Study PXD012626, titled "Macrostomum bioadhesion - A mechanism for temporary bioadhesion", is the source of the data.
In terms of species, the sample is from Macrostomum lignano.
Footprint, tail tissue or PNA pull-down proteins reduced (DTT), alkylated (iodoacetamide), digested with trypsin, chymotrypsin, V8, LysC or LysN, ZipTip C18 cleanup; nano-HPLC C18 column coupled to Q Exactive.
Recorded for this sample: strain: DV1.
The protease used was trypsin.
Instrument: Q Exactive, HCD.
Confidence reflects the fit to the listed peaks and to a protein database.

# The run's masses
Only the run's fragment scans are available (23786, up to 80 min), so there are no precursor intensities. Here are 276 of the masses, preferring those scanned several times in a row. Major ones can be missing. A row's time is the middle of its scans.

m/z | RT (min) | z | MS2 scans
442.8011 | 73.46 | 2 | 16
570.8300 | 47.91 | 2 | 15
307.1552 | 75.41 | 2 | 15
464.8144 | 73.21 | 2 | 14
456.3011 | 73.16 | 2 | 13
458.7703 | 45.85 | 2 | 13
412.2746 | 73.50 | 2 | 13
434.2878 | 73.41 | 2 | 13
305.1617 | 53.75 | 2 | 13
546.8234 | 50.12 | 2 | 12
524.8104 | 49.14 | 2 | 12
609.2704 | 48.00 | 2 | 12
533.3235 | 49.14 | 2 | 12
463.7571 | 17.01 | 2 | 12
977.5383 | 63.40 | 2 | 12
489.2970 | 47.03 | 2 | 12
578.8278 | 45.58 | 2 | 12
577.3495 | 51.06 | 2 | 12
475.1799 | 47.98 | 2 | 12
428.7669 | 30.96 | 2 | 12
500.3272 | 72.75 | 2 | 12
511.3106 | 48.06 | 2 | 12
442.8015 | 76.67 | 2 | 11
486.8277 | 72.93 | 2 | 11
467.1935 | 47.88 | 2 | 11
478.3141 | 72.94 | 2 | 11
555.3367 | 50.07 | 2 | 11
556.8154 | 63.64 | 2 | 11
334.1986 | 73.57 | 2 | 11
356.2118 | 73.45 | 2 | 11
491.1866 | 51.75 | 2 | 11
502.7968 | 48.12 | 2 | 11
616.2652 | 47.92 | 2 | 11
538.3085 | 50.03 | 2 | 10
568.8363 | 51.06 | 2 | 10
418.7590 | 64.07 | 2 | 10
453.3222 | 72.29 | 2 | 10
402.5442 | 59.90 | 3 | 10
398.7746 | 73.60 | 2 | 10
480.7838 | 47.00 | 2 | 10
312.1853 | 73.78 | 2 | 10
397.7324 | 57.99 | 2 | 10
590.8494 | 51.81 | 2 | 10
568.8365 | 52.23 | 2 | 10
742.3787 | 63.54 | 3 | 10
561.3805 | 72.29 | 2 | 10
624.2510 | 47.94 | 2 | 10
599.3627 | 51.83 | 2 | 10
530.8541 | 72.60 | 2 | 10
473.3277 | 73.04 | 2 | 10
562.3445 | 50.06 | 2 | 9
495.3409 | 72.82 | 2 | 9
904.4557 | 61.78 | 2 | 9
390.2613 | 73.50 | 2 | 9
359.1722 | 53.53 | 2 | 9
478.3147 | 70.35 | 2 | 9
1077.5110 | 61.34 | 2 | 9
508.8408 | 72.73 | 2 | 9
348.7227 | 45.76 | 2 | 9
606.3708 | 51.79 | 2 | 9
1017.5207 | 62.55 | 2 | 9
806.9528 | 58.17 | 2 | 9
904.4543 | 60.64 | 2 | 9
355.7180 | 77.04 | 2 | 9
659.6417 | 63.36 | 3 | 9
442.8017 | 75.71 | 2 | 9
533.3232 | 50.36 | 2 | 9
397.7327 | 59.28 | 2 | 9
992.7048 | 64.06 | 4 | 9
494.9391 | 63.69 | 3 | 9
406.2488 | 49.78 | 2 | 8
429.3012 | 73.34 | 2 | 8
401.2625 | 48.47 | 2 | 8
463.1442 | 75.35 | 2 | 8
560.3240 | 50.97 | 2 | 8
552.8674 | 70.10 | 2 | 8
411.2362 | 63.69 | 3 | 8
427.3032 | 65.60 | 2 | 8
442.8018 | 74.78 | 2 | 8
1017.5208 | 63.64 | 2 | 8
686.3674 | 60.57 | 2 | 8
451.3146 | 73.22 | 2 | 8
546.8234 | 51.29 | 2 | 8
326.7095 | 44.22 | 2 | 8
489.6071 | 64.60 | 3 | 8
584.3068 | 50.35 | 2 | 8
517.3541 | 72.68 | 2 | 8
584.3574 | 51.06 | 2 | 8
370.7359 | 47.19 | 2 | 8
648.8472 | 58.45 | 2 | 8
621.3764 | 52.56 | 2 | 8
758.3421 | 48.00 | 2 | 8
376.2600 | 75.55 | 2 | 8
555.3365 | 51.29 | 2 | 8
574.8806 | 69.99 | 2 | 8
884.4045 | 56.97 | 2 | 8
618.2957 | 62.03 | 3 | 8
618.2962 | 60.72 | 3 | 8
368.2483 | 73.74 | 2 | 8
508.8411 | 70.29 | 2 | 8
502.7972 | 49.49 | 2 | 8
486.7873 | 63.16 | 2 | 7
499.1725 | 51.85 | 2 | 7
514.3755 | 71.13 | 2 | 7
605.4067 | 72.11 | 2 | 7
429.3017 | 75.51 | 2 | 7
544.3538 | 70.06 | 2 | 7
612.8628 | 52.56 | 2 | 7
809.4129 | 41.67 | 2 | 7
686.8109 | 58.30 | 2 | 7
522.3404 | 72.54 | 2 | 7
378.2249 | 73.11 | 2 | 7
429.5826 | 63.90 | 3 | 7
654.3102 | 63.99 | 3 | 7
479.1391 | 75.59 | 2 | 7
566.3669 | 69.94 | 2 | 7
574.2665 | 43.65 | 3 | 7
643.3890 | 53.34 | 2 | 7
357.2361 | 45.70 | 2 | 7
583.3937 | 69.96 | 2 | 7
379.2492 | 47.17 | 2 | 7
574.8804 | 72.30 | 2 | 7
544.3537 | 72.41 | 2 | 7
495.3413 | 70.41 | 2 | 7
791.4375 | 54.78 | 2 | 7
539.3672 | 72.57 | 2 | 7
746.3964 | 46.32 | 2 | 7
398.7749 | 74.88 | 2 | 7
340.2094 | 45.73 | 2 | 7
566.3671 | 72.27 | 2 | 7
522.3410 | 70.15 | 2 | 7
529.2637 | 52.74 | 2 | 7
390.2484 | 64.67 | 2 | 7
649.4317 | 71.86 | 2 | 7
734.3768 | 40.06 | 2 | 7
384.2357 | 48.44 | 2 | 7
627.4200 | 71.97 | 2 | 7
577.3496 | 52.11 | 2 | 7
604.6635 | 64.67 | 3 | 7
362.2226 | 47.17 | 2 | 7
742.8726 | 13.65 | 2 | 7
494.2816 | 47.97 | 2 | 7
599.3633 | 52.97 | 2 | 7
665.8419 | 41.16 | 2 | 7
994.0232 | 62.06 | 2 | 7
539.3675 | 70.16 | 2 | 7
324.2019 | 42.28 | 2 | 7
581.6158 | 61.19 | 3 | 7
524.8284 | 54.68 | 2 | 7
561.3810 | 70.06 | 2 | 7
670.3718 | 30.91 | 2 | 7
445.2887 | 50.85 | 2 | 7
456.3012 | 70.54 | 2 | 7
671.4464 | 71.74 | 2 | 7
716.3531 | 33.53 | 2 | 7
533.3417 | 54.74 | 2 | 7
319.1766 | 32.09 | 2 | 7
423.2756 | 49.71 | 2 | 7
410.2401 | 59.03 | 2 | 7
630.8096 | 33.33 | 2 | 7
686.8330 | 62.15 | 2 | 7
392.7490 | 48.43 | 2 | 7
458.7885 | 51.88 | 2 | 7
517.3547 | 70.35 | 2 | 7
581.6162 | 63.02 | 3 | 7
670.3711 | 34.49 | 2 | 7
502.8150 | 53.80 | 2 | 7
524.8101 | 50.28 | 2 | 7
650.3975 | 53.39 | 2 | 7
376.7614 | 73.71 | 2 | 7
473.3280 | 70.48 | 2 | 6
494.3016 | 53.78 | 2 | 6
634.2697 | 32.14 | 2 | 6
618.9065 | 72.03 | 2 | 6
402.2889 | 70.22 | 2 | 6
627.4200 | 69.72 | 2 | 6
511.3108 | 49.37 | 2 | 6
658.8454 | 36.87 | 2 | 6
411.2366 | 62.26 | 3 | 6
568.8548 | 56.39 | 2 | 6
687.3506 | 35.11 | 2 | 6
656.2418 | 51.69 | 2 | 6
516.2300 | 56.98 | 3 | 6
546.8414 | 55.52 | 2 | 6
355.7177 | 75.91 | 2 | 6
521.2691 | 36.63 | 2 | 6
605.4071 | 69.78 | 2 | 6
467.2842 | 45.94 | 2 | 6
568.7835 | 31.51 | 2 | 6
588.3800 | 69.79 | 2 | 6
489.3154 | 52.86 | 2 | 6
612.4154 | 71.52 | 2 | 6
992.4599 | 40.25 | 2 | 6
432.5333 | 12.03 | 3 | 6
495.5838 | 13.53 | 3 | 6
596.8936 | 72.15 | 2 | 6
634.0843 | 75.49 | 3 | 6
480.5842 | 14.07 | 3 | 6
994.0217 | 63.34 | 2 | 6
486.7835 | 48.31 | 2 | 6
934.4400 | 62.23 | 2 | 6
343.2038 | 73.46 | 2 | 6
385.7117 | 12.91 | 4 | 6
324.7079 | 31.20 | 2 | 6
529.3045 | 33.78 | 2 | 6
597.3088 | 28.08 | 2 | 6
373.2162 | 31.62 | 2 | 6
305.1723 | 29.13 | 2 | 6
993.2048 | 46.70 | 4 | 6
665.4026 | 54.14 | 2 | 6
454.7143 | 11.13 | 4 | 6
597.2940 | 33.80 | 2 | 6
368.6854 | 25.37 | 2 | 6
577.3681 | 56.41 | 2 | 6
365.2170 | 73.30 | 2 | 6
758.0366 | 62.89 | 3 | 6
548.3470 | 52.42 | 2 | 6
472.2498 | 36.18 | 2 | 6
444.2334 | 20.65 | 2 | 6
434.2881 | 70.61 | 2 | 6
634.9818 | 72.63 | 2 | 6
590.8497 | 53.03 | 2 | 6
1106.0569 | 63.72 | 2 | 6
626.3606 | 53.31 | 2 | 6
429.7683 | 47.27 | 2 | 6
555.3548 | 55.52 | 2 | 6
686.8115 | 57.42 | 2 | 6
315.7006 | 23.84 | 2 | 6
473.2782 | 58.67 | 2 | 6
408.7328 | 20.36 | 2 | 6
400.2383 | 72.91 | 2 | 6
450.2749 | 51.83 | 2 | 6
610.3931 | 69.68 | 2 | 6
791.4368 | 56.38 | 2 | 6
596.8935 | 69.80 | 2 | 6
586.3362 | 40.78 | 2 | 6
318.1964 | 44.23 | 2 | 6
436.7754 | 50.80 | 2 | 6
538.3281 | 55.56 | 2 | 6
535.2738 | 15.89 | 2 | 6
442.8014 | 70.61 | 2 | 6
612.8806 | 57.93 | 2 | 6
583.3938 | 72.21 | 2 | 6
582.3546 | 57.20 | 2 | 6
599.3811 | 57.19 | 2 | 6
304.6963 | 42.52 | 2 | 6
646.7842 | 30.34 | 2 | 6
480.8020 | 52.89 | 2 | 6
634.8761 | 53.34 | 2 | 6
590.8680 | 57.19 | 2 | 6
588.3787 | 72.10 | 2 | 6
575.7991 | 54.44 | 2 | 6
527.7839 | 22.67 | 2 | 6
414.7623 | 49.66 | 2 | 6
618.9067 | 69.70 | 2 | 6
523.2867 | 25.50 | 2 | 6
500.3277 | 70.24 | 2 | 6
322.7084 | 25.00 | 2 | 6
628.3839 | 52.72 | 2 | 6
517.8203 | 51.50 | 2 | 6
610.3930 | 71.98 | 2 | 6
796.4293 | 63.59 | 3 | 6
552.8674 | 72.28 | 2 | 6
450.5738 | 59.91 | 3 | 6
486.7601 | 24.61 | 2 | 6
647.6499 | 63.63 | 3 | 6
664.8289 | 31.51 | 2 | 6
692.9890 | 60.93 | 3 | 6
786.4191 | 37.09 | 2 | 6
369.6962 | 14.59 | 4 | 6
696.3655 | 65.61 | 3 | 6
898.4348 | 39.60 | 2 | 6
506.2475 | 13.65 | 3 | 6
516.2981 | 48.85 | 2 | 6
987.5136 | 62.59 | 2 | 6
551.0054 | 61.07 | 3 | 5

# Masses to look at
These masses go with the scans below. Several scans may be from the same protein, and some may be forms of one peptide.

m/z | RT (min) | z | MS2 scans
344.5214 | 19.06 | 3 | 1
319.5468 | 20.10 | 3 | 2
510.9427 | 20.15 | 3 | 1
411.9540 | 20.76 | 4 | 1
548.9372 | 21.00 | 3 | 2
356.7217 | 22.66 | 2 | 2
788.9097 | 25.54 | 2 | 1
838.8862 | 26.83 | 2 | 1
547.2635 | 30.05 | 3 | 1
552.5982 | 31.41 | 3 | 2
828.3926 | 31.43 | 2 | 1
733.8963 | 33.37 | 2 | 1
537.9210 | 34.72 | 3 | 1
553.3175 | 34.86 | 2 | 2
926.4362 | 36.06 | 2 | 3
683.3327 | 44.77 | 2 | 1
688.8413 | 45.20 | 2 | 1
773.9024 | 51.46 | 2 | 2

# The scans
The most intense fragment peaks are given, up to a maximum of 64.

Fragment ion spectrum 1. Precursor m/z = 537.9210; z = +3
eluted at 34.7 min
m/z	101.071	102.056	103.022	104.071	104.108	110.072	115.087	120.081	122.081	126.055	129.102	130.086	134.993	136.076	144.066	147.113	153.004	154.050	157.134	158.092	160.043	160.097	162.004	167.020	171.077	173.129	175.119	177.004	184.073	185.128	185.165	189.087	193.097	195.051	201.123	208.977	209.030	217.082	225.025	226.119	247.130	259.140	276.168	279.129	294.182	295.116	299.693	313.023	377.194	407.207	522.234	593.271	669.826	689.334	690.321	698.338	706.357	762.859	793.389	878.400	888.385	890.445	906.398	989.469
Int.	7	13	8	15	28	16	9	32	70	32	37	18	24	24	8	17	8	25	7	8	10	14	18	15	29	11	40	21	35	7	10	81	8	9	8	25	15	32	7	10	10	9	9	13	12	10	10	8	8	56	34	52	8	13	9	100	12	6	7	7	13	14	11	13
Possible sequences: {"SEGYREPSLADMTR": "high, 99%"}
Annotated peaks:
mz,ion
102.06,imm E
136.08,imm Y
157.13,internal LA-CO
158.09,y1-NH3
173.13,internal SL-CO
175.12,y1
185.13,internal LA
189.09,a2
201.12,internal SL
217.08,b2
259.14,y2-NH3
276.17,y2
377.19,internal GYR
407.21,y3
522.23,y4
593.27,b5
669.83,y11++
689.33,y6-NH3
698.34,y12++
706.36,y6
762.86,y13++
793.39,y7
878.40,a8
888.39,b8-H2O
890.45,y8
906.40,b8

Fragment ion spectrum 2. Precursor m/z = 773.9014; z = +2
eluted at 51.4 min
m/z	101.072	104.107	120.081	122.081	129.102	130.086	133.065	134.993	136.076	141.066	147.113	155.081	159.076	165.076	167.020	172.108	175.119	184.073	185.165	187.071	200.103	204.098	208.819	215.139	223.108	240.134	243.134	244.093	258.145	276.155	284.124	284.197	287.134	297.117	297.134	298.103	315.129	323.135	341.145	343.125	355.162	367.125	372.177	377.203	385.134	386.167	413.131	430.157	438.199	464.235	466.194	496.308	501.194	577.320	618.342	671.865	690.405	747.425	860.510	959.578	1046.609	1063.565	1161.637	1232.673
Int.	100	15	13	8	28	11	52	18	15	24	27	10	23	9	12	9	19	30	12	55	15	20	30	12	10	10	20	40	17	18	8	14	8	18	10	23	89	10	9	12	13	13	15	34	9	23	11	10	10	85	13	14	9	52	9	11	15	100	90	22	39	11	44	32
Possible sequences: {"ADQADSVLGLLSTEK": "high, 99%"}
Annotated peaks:
mz,ion
101.07,imm Q
129.10,y1-H2O
130.09,y1-NH3
147.11,y1
159.08,a2
172.11,internal QA-CO
187.07,b2
200.10,internal QA
244.09,internal DQ
258.15,y2-H2O
276.16,y2
284.20,internal LGL
287.13,a3
297.12,b3-H2O
298.10,b3-NH3
315.13,b3
377.20,y3
386.17,b4
430.16,internal DQAD
464.24,y4
501.19,b5
577.32,y5
671.87,y13-H2O++
690.41,y6
747.43,y7
860.51,y8
959.58,y9
1046.61,y10
1161.64,y11
1232.67,y12

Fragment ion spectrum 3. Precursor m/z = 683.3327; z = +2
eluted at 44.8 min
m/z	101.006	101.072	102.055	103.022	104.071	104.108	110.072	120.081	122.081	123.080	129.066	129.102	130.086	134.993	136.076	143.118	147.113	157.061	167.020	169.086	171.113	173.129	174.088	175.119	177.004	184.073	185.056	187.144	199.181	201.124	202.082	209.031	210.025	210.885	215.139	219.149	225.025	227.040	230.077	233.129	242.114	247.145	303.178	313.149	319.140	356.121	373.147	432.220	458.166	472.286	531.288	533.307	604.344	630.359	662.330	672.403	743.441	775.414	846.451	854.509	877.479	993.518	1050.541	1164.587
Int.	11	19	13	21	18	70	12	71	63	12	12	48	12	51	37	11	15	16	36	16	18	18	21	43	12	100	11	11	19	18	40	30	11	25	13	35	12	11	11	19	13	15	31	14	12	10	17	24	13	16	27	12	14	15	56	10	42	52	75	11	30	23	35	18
Possible sequences: {"NSNGFALMVEGAR": "high, 99%"}
Annotated peaks:
mz,ion
101.07,internal GA-CO
102.06,imm E
120.08,imm F
129.07,internal GA
174.09,a2
175.12,y1
184.07,b2-H2O
185.06,b2-NH3
202.08,b2
303.18,y3
319.14,internal NGF
356.12,b4-NH3
373.15,b4
432.22,y4
531.29,y5
662.33,y6
775.41,y7
846.45,y8
993.52,y9
1050.54,y10
1164.59,y11

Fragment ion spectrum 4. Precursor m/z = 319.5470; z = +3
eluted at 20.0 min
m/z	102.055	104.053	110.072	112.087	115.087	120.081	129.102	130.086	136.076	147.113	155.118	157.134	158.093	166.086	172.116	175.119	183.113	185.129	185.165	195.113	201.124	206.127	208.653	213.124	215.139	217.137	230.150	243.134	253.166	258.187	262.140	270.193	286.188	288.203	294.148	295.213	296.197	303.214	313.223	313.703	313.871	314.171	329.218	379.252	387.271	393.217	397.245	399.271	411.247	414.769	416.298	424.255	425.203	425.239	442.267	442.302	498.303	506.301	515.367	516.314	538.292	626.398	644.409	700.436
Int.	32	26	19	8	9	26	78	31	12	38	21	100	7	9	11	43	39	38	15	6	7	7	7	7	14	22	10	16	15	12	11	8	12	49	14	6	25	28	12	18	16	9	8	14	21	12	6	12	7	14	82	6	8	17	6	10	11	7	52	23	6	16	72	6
Possible sequences: {"KALEVLRK": "high, 99%"}
Annotated peaks:
mz,ion
102.06,imm E
112.09,imm R-NH3
129.10,y1-H2O
130.09,y1-NH3
147.11,y1
157.13,internal AL-CO
183.11,b2-NH3
185.13,internal AL
208.65,y3++
213.12,b4-NH3++
215.14,internal LE-CO
243.13,internal LE
258.19,y4++
270.19,internal LR
286.19,y2-NH3
295.21,b3-H2O
296.20,b3-NH3
303.21,y2
313.22,b3
313.70,y5-H2O++
313.87,p-NH3+++
314.17,internal ALE
379.25,y6++
399.27,y3-NH3
414.77,y7++
416.30,y3
424.26,b4-H2O
425.24,b4-NH3
442.27,b4
498.30,internal EVLR
515.37,y4
626.40,y5-H2O
644.41,y5

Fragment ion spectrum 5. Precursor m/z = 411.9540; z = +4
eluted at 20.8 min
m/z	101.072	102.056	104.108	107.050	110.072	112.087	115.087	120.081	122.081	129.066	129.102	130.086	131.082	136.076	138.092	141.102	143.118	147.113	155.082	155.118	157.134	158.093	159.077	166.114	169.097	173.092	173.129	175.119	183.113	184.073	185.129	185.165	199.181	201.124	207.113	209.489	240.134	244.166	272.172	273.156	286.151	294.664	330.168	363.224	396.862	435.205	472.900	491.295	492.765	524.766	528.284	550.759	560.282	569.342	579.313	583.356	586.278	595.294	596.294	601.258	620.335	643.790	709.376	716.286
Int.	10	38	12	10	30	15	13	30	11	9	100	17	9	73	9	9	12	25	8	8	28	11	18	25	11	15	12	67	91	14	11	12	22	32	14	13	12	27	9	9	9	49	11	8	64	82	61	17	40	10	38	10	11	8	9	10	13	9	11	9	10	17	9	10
Possible sequences: {"EVLDAEREDQERR": "fairly high, 95%"}
Annotated peaks:
mz,ion
101.07,imm Q
102.06,a1
112.09,imm R-NH3
158.09,y1-NH3
166.11,y2++
175.12,y1
201.12,a2
286.15,y4-NH3++
294.66,y4++
330.17,y7+++
396.86,y9+++
435.21,y10+++
472.90,y11+++
550.76,y8-NH3++
586.28,y9-NH3++
643.79,y10-NH3++

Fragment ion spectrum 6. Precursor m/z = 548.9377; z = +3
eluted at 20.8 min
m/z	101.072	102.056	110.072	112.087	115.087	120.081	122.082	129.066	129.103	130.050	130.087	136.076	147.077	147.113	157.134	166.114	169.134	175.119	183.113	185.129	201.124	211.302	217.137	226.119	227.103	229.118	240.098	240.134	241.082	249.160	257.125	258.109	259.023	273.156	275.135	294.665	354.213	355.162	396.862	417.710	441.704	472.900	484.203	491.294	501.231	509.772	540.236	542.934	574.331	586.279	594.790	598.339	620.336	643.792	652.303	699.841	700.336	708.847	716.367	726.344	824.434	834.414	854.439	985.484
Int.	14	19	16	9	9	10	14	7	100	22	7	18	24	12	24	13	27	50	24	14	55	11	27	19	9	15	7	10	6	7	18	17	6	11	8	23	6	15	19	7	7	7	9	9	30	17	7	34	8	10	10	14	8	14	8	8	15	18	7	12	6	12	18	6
The same neutral mass as scan 5, in a different charge state and at about the same time. Shared peaks include that scan's y1, y2++, y4++ and y11+++.
Possible sequences: {"EVLDAEREDQERR": "high, 99%"}
Annotated peaks:
mz,ion
101.07,imm Q
102.06,a1
112.09,imm R-NH3
166.11,y2++
175.12,y1
201.12,a2
229.12,b2
294.67,y4++
472.90,y11+++
542.93,p-H2O+++
586.28,y9-NH3++
594.79,y9++
643.79,y10-NH3++
652.30,y10++
699.84,y11-H2O++
700.34,y11-NH3++
708.85,y11++

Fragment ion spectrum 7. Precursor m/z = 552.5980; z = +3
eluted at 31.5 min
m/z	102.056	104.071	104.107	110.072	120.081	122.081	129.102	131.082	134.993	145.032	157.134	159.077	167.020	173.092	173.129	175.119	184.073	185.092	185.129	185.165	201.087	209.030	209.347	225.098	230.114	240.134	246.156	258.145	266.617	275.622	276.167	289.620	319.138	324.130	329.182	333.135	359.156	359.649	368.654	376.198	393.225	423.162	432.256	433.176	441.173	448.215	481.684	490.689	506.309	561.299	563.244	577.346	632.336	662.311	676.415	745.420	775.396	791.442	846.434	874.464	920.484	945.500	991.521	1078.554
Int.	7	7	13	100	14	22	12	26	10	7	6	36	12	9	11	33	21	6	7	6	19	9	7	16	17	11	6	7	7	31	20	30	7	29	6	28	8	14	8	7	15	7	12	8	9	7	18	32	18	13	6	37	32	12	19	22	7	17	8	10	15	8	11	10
Possible sequences: {"HSESHSAEDVALFAR": "high, 99%"}
Annotated peaks:
mz,ion
102.06,imm E
110.07,imm H
120.08,imm F
131.08,internal SA-CO
157.13,internal AL-CO
159.08,internal SA
173.09,internal AE-CO
175.12,y1
185.13,internal AL
201.09,internal AE
225.10,b2
246.16,y2
289.62,b5++
324.13,b6-H2O++
333.14,b6++
359.65,b7-H2O++
368.65,b7++
376.20,y3-NH3
393.23,y3
423.16,b4-H2O
433.18,b8++
441.17,b4
481.68,b9-H2O++
490.69,b9++
506.31,y4
577.35,y5
676.42,y6
791.44,y7
920.48,y8
991.52,y9
1078.55,y10

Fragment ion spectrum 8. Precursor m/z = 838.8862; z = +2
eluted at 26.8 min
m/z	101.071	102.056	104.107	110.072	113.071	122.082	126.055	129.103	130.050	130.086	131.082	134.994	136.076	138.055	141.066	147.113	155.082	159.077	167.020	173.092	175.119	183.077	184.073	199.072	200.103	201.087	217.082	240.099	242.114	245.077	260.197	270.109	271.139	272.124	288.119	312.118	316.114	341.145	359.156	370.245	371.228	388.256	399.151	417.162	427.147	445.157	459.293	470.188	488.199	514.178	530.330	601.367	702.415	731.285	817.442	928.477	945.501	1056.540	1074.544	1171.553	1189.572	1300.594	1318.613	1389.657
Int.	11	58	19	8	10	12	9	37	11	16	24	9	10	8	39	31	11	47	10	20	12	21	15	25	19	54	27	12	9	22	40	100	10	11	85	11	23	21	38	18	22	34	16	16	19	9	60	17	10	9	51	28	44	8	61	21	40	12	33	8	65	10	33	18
Possible sequences: {"ASEAEDEQDTAAAQLK": "high, 99%"}
Annotated peaks:
mz,ion
101.07,imm Q
102.06,imm E
129.10,y1-H2O
130.09,y1-NH3
131.08,a2
141.07,b2-H2O
147.11,y1
155.08,internal TA-H2O
159.08,b2
173.09,internal TA
183.08,internal EA-H2O
199.07,internal SE-H2O
200.10,internal AQ
201.09,internal EA
217.08,internal SE
245.08,internal ED
260.20,y2
270.11,b3-H2O
271.14,internal AAQ
288.12,b3
316.11,internal AED
341.15,b4-H2O
359.16,b4
370.25,y3-H2O
371.23,y3-NH3
388.26,y3
417.16,internal SEAE
445.16,internal EAED
459.29,y4
470.19,b5-H2O
488.20,b5
530.33,y5
601.37,y6
702.42,y7
817.44,y8
928.48,y9-NH3
945.50,y9
1056.54,y10-H2O
1074.54,y10
1171.55,y11-H2O
1189.57,y11
1300.59,y12-H2O
1318.61,y12
1389.66,y13

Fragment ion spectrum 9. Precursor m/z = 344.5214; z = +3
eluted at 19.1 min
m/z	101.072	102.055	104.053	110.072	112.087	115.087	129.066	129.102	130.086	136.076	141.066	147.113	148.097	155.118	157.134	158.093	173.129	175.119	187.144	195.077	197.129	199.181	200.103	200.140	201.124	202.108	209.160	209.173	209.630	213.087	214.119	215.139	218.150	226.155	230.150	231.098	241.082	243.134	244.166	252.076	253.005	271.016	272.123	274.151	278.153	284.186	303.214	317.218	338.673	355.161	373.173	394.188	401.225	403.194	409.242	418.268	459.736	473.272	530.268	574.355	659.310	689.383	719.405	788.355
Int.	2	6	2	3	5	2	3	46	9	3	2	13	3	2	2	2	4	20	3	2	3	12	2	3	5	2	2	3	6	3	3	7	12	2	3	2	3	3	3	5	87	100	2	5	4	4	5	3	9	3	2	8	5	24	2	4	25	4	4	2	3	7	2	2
Possible sequences: {"LLEEESRR": "high, 99%"}
Annotated peaks:
mz,ion
102.06,imm E
112.09,imm R-NH3
158.09,y1-NH3
175.12,y1
199.18,a2
209.63,y3++
274.15,y4++
338.67,y5++
394.19,y6-H2O++
401.23,y3-NH3
403.19,y6++
459.74,y7++
530.27,y4-NH3
659.31,y5-NH3
788.36,y6-NH3
Further peaks fit a co-eluting peptide: ITKDGVTVAK, charge 3, m/z 344.54; its peaks: y1 147.11, b2 215.14, y2 218.15, y3 317.22, y4 418.27, y6 574.36, y7 689.38

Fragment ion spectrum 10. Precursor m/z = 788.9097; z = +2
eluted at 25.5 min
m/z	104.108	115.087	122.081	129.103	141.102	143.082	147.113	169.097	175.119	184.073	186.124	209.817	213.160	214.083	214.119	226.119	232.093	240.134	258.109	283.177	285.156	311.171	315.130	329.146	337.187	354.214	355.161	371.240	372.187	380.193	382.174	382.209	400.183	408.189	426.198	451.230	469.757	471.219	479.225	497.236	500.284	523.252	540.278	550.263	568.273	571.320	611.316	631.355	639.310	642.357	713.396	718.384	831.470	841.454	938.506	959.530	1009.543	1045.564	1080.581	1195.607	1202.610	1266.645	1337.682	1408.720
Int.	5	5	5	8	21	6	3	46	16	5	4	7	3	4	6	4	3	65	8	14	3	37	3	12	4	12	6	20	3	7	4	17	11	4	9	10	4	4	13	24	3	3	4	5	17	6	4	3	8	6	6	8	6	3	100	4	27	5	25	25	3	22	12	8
Possible sequences: {"PAAAADAAPQAAAEPVR": "high, 99%"}
Annotated peaks:
mz,ion
115.09,internal AA-CO
141.10,a2
143.08,internal AA
169.10,b2
175.12,y1
214.12,internal AAA
226.12,internal PQ
240.13,b3
258.11,internal AAD
283.18,a4
285.16,internal AAAA
311.17,b4
329.15,internal AAAD
354.21,y3-NH3
355.16,internal DAAP
371.24,y3
382.21,b5
469.76,y9++
479.23,b6-H2O
497.24,b6
500.28,y4
540.28,a7
550.26,b7-H2O
568.27,b7
571.32,y5
611.32,a8
639.31,b8
642.36,y6
713.40,y7
841.45,y8
938.51,y9
1009.54,y10
1080.58,y11
1195.61,y12
1266.65,y13
1337.68,y14
1408.72,y15

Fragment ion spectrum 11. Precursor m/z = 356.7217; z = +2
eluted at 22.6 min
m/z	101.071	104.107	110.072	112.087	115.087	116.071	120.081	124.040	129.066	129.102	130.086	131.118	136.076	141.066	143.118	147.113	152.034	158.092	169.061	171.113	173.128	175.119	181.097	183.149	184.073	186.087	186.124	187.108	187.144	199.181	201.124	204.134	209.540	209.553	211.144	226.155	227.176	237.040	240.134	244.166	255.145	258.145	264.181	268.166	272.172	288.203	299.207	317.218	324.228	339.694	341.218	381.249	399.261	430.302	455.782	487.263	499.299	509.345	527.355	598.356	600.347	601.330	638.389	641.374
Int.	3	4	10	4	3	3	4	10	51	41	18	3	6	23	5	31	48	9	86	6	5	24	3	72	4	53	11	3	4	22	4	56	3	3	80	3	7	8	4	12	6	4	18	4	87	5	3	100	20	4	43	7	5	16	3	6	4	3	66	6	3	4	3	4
Possible sequences: {"GQPILGK": "fairly high, 90%"}
Annotated peaks:
mz,ion
101.07,imm Q
129.10,y1-H2O
130.09,y1-NH3
147.11,y1
158.09,a2
169.06,b2-NH3
186.09,b2
186.12,y2-H2O
187.11,y2-NH3
204.13,y2
255.15,a3
264.18,y5++
299.21,y3-H2O
317.22,y3
324.23,internal PIL
381.25,internal PILG
430.30,y4
527.36,y5
638.39,y6-NH3

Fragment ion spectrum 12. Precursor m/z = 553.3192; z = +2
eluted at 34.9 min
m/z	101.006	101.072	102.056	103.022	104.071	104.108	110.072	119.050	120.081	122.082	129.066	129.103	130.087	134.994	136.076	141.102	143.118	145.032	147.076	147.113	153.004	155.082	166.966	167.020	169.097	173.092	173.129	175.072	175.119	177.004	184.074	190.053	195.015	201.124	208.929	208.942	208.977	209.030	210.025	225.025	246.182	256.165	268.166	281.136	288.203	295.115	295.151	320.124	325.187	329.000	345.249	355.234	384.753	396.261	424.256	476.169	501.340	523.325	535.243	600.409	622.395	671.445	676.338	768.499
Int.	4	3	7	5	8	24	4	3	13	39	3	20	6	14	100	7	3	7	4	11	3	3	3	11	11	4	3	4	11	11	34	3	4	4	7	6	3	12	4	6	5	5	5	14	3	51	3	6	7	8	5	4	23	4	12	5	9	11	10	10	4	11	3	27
Possible sequences: {"SSYPAVGVVVK": "high, 99%"}
Annotated peaks:
mz,ion
129.10,y1-H2O
130.09,y1-NH3
136.08,imm Y
147.08,a2
147.11,y1
175.07,b2
246.18,y2
256.17,internal VGV
268.17,internal PAV
320.12,b3-H2O
325.19,internal PAVG
345.25,y3
355.23,internal VGVV
384.75,y8++
424.26,internal PAVGV
501.34,y5
523.33,internal PAVGVV
600.41,y6
671.45,y7
768.50,y8

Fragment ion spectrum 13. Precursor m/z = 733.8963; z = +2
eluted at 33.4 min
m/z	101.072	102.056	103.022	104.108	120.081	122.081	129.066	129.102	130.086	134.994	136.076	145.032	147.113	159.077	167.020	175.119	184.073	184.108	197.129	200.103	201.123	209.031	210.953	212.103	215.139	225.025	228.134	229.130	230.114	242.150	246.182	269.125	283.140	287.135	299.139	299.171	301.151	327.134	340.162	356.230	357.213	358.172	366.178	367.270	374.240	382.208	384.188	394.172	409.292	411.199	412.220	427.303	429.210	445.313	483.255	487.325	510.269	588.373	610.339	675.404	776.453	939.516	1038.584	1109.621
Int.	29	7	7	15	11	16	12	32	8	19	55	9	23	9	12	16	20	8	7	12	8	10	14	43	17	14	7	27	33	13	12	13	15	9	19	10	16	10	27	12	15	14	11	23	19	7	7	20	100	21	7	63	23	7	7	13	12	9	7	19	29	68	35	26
Possible sequences: {"AGTQAVYTSTLQVK": "high, 99%"}
Annotated peaks:
mz,ion
101.07,a2
129.07,b2
129.10,y1-H2O
130.09,y1-NH3
136.08,imm Y
147.11,y1
159.08,internal GT
197.13,internal TL-H2O
200.10,internal QA
212.10,b3-H2O
215.14,internal TL
228.13,internal QV
230.11,b3
242.15,internal LQ
246.18,y2
269.13,internal GTQ-H2O
283.14,internal TQA-H2O
287.14,internal GTQ
299.17,internal QAV
301.15,internal TQA
340.16,b4-H2O
356.23,y3-H2O
357.21,y3-NH3
358.17,b4
374.24,y3
411.20,b5-H2O
429.21,b5
487.33,y4
510.27,b6-H2O
588.37,y5
610.34,y11-H2O++
675.40,y6
776.45,y7
939.52,y8
1038.58,y9
1109.62,y10

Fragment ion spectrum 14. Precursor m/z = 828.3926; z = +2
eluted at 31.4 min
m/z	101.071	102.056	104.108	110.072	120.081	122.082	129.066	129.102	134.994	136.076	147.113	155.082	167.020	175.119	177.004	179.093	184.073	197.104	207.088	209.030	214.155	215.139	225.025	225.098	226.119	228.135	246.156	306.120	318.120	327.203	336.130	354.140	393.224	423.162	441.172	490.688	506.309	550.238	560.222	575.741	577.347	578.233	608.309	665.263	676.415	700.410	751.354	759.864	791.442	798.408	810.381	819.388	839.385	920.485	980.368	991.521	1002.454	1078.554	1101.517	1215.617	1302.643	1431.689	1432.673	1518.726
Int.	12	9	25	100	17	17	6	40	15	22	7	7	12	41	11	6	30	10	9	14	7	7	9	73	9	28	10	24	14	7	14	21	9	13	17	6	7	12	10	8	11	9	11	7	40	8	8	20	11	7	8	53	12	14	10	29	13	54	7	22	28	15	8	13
Same neutral mass as scan 7, in a different charge state and at about the same time. The peaks in common include that scan's y3, y4, y5, y6, y7, y8, y9 and y10.
Possible sequences: {"HSESHSAEDVALFAR": "high, 99%"}
Annotated peaks:
mz,ion
102.06,imm E
110.07,imm H
120.08,imm F
175.12,y1
197.10,a2
207.09,b2-H2O
225.10,b2
246.16,y2
336.13,b3-H2O
354.14,b3
393.22,y3
423.16,b4-H2O
441.17,b4
490.69,b9++
506.31,y4
550.24,a5
560.22,b5-H2O
575.74,b11++
577.35,y5
578.23,b5
608.31,y11++
665.26,b6
676.42,y6
751.35,y14-NH3++
759.86,y14++
791.44,y7
819.39,p-H2O++
920.49,y8
980.37,b9
991.52,y9
1078.55,y10
1215.62,y11
1302.64,y12
1431.69,y13
1518.73,y14

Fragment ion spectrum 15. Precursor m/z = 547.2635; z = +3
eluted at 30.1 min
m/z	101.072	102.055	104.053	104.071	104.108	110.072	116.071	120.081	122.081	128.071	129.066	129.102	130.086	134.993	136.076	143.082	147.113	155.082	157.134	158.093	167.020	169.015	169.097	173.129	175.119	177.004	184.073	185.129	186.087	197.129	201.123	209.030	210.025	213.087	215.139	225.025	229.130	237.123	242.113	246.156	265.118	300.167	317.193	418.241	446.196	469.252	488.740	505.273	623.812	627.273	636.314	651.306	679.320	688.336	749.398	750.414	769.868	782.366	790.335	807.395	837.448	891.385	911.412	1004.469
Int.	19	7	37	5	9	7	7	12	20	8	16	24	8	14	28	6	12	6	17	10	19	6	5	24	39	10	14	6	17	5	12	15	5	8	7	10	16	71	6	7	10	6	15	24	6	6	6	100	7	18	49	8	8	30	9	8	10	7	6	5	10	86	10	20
Possible sequences: {"TYEREPDIMSTAAR": "high, 99%"}
Annotated peaks:
mz,ion
102.06,imm E
104.05,imm M
136.08,imm Y
143.08,internal AA
158.09,y1-NH3
175.12,y1
213.09,internal PD
229.13,y2-NH3
237.12,a2
246.16,y2
265.12,b2
300.17,y3-NH3
317.19,y3
418.24,y4
446.20,b7++
505.27,y5
623.81,y11++
636.31,y6
688.34,y12++
749.40,y7
769.87,y13++
891.39,b7
1004.47,b8

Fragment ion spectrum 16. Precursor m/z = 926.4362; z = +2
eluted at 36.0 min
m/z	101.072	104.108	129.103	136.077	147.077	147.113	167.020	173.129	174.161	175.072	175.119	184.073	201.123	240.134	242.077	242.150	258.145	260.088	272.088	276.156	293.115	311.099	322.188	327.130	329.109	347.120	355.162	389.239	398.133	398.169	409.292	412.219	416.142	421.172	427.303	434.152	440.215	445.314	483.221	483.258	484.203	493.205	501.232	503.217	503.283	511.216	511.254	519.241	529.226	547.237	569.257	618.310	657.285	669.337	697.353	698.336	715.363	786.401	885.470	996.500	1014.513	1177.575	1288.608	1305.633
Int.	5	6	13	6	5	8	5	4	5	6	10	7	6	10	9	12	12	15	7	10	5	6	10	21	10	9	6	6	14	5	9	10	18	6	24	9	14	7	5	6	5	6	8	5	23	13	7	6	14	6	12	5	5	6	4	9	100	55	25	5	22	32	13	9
Possible sequences: {"SSDGSLQYEVAPDNIEK": "high, 99%"}
Annotated peaks:
mz,ion
101.07,imm Q
129.10,y1-H2O
136.08,imm Y
147.08,a2
147.11,y1
173.13,internal SL-CO
175.07,b2
201.12,internal SL
242.08,internal SDG-H2O
242.15,internal LQ
258.15,y2-H2O
260.09,internal SDG
272.09,b3-H2O
276.16,y2
293.12,internal YE
327.13,internal PDN
329.11,b4-H2O
347.12,b4
389.24,y3
398.17,internal APDN
416.14,b5-H2O
421.17,internal QYE
434.15,b5
440.22,internal PDNI
503.28,y4
519.24,a6
529.23,b6-H2O
547.24,b6
569.26,internal PDNIE
618.31,y5
657.29,b7-H2O
697.35,y6-H2O
698.34,y6-NH3
715.36,y6
786.40,y7
885.47,y8
996.50,y9-H2O
1014.51,y9
1177.58,y10
1288.61,y11-NH3
1305.63,y11

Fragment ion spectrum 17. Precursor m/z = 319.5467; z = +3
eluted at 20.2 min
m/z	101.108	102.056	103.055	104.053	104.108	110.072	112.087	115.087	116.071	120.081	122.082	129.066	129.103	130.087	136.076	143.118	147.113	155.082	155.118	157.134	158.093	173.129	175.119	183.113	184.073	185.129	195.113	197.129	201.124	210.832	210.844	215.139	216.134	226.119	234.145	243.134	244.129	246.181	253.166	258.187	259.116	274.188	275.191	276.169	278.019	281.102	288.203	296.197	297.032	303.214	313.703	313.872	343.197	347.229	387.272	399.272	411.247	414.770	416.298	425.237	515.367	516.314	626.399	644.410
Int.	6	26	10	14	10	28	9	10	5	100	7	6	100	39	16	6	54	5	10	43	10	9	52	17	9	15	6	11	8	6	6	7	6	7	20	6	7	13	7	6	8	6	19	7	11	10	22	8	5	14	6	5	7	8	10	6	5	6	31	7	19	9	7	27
Same precursor as scan 4 and at about the same time. Recurring here: scan 4's y1, y2, y3, y4, y4++, y5 and y7++.
Possible sequences: {"KALEVLRK": "high, 99%"}
Annotated peaks:
mz,ion
101.11,a1
102.06,imm E
112.09,imm R-NH3
129.10,y1-H2O
130.09,y1-NH3
147.11,y1
183.11,b2-NH3
258.19,y4++
296.20,b3-NH3
303.21,y2
313.70,y5-H2O++
313.87,p-NH3+++
399.27,y3-NH3
414.77,y7++
416.30,y3
425.24,b4-NH3
515.37,y4
626.40,y5-H2O
644.41,y5

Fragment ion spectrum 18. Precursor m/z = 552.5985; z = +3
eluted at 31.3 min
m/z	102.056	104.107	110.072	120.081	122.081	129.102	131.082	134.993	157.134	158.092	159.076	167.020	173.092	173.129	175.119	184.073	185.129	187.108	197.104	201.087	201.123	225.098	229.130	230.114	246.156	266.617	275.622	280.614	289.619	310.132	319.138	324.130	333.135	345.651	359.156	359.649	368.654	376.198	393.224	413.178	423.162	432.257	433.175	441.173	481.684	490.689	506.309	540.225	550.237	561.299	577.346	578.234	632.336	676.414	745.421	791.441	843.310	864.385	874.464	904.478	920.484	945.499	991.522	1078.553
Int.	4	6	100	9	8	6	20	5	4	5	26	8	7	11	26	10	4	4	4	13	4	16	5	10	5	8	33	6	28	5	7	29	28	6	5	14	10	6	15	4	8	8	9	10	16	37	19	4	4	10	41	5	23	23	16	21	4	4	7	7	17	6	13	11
The same precursor as scan 7 and at about the same time. Shared peaks include that scan's y3, y4, y5, y6, y7, y8, y9 and y10.
Possible sequences: {"HSESHSAEDVALFAR": "high, 99%"}
Annotated peaks:
mz,ion
102.06,imm E
110.07,imm H
120.08,imm F
131.08,internal SA-CO
157.13,internal AL-CO
158.09,y1-NH3
159.08,internal SA
173.09,internal AE-CO
175.12,y1
185.13,internal AL
197.10,a2
201.09,internal AE
225.10,b2
229.13,y2-NH3
246.16,y2
280.61,b5-H2O++
289.62,b5++
324.13,b6-H2O++
333.14,b6++
359.65,b7-H2O++
368.65,b7++
376.20,y3-NH3
393.22,y3
413.18,a4
423.16,b4-H2O
433.18,b8++
441.17,b4
481.68,b9-H2O++
490.69,b9++
506.31,y4
540.23,b10++
550.24,a5
577.35,y5
578.23,b5
676.41,y6
791.44,y7
920.48,y8
991.52,y9
1078.55,y10

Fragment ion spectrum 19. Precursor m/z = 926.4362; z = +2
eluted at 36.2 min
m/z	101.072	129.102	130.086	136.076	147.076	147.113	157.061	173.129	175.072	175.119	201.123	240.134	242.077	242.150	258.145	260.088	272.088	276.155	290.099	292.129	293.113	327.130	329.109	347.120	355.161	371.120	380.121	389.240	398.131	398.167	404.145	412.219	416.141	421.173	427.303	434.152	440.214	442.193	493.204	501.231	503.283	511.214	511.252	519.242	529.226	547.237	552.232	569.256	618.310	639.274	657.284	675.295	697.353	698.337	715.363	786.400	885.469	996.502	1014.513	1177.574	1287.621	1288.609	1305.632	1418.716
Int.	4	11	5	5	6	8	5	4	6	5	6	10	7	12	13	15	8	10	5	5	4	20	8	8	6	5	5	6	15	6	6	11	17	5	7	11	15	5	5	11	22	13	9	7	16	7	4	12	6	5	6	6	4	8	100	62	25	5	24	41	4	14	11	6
The same precursor as scan 16 and at about the same time. The peaks in common include scan 16's y4, y5, y6, y7, y8, y9, y10 and y11.
Possible sequences: {"SSDGSLQYEVAPDNIEK": "high, 99%"}
Annotated peaks:
mz,ion
101.07,imm Q
129.10,y1-H2O
130.09,y1-NH3
136.08,imm Y
147.08,a2
147.11,y1
157.06,b2-H2O
173.13,internal SL-CO
175.07,b2
201.12,internal SL
242.08,internal SDG-H2O
242.15,internal LQ
258.15,y2-H2O
260.09,internal SDG
272.09,b3-H2O
276.16,y2
290.10,b3
292.13,internal QY
293.11,internal YE
327.13,internal PDN
329.11,b4-H2O
347.12,b4
389.24,y3
398.17,internal APDN
416.14,b5-H2O
421.17,internal QYE
434.15,b5
440.21,internal PDNI
503.28,y4
519.24,a6
529.23,b6-H2O
547.24,b6
569.26,internal PDNIE
618.31,y5
657.28,b7-H2O
675.30,b7
697.35,y6-H2O
698.34,y6-NH3
715.36,y6
786.40,y7
885.47,y8
996.50,y9-H2O
1014.51,y9
1177.57,y10
1287.62,y11-H2O
1288.61,y11-NH3
1305.63,y11
1418.72,y12

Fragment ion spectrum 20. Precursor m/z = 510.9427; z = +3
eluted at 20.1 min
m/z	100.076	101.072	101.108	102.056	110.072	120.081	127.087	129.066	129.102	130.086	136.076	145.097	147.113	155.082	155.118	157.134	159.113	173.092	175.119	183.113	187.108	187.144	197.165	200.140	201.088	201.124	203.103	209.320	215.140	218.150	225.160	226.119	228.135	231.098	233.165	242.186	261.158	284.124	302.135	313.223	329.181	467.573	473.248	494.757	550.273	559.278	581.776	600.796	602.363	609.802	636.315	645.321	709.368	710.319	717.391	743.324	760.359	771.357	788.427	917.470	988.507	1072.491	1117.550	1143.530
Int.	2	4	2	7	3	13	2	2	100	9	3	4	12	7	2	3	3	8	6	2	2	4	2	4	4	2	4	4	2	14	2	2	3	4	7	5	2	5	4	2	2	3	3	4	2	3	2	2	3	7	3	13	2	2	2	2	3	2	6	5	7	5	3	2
Possible sequences: {"LKATEAEADRVEAK": "high, 99%"}
Annotated peaks:
mz,ion
101.11,imm K
102.06,imm E
129.10,y1-H2O
130.09,y1-NH3
147.11,y1
200.14,y2-H2O
201.12,y2-NH3
218.15,y2
225.16,b2-NH3
242.19,b2
284.12,internal ATE-H2O
302.14,internal ATE
313.22,b3
329.18,y3-H2O
473.25,y13+++
494.76,y9++
550.27,y10-H2O++
559.28,y10++
600.80,y11-H2O++
602.36,y5
609.80,y11++
636.32,y12-H2O++
645.32,y12++
709.37,y13++
717.39,y6
788.43,y7
917.47,y8
988.51,y9
1117.55,y10

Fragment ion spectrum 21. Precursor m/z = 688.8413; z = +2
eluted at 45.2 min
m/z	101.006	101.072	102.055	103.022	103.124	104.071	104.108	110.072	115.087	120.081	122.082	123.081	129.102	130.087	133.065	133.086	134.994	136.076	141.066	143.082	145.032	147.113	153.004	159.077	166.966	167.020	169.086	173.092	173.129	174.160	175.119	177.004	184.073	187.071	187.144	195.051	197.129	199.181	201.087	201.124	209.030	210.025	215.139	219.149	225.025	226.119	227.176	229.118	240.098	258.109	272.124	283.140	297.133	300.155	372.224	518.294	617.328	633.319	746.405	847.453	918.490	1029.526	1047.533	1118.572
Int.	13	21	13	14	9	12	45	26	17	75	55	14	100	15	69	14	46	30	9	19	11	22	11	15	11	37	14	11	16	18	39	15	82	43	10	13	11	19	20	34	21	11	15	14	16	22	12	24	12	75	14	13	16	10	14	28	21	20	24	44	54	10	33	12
Possible sequences: {"ADAAEATLDELTR isolated at M+1": "high, 99%"}
Annotated peaks:
mz,ion
102.06,imm E
159.08,a2
175.12,y1
187.07,b2
240.10,b3-H2O
258.11,b3
272.12,internal AAE
372.22,y3-NH3
518.29,y4
633.32,y5
746.41,y6
847.45,y7
918.49,y8
1029.53,y9-H2O
1047.53,y9
1118.57,y10

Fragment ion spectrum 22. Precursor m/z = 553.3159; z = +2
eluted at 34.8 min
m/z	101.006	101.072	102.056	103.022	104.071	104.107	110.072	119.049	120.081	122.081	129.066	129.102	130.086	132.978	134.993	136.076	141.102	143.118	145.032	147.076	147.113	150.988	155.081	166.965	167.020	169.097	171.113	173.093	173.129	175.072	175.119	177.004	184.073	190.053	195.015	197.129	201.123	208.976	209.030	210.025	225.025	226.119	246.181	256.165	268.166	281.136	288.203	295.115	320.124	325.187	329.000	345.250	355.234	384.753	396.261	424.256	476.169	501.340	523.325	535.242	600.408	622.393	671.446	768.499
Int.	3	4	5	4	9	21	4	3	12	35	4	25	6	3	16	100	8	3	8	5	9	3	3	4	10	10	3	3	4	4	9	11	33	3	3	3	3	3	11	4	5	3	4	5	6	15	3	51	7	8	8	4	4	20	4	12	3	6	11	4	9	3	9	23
The same precursor as scan 12 and at about the same time. Shared peaks include that scan's y1, y2, y3, y5, y6, y7, y8 and y8++.
Possible sequences: {"SSYPAVGVVVK": "high, 99%"}
Annotated peaks:
mz,ion
129.10,y1-H2O
130.09,y1-NH3
136.08,imm Y
147.08,a2
147.11,y1
175.07,b2
246.18,y2
256.17,internal VGV
268.17,internal PAV
320.12,b3-H2O
325.19,internal PAVG
345.25,y3
355.23,internal VGVV
384.75,y8++
424.26,internal PAVGV
501.34,y5
523.33,internal PAVGVV
600.41,y6
671.45,y7
768.50,y8

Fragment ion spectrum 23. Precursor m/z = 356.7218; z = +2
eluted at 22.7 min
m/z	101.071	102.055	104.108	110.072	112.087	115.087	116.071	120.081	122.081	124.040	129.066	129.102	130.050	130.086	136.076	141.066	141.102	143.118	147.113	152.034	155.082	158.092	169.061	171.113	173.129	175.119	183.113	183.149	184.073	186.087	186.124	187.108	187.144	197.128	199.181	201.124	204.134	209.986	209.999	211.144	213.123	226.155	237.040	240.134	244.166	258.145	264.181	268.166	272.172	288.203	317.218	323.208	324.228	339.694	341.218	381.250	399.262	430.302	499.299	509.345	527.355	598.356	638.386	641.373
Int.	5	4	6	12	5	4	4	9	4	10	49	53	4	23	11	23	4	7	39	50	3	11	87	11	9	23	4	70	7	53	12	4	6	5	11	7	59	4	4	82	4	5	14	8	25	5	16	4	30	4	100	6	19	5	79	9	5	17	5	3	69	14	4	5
The same precursor as scan 11 and at about the same time. The peaks in common include that scan's b2, y1, y2, y3, y4, y5 and y5++.
Possible sequences: {"GQPILGK": "fairly high, 85%"}
Annotated peaks:
mz,ion
101.07,imm Q
129.10,y1-H2O
130.09,y1-NH3
147.11,y1
158.09,a2
169.06,b2-NH3
186.09,b2
186.12,y2-H2O
187.11,y2-NH3
204.13,y2
264.18,y5++
317.22,y3
324.23,internal PIL
381.25,internal PILG
430.30,y4
527.36,y5
638.39,y6-NH3

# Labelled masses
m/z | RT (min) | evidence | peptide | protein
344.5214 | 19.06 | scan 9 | LLEEESRR | Pecanex-like protein (A0A1I8GSA1)
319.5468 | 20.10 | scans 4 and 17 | KALEVLRK | alkaline phosphatase (A0A267FVX4)
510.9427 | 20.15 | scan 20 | LKATEAEADRVEAK | Pecanex-like protein (A0A1I8GSA1)
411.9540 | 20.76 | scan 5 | EVLDAEREDQERR | a variant or close relative of Pecanex-like protein (A0A1I8GSA1)
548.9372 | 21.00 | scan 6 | EVLDAEREDQERR | a variant or close relative of Pecanex-like protein (A0A1I8GSA1)
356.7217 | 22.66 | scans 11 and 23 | GQPILGK | alkaline phosphatase (A0A267FVX4)
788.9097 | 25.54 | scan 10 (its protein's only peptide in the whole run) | PAAAADAAPQAAAEPVR | NAD(P) transhydrogenase, mitochondrial (A0A267GWT1) (rests on one peptide)
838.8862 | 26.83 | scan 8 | ASEAEDEQDTAAAQLK | Pecanex-like protein (A0A1I8GSA1) (or a close relative)
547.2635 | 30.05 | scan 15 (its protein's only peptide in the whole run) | TYEREPDIMSTAAR | COesterase domain-containing protein (A0A1I8F8Z3) (rests on one peptide)
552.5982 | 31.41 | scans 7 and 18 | HSESHSAEDVALFAR | alkaline phosphatase (A0A267FVX4)
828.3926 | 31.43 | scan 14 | HSESHSAEDVALFAR | alkaline phosphatase (A0A267FVX4)
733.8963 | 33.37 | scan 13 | AGTQAVYTSTLQVK | DNA-directed DNA polymerase (A0A1I8JFS8)
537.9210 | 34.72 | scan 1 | SEGYREPSLADMTR | alkaline phosphatase (A0A267FVX4)
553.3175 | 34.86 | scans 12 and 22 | SSYPAVGVVVK | DNA-directed DNA polymerase (A0A1I8JFS8)
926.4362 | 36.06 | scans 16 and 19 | SSDGSLQYEVAPDNIEK | alkaline phosphatase (A0A267FVX4)
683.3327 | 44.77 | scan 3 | NSNGFALMVEGAR | alkaline phosphatase (A0A267FVX4)
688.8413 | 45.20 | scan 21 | ADAAEATLDELTR isolated at M+1 | Pecanex-like protein (A0A1I8GSA1)
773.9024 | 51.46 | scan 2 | ADQADSVLGLLSTEK | alkaline phosphatase (A0A267FVX4)

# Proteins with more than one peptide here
- Scans 1, 2, 3, 4, 7, 11, 14, 16, 17, 18, 19 and 23: 7 peptides of alkaline phosphatase (BOX15_Mlig000264g3, A0A267FVX4). These scans cover residues 330-344, 354-388, 445-451, 456-472 and 512-526 of its 606 residues.
- Scans 5, 6, 8, 9, 20 and 21: 5 peptides of Pecanex-like protein (A0A1I8GSA1) or of its close relatives.
- Scans 12, 13 and 22: 2 peptides of DNA-directed DNA polymerase (A0A1I8JFS8). These scans cover residues 1399-1423 of its 1444 residues.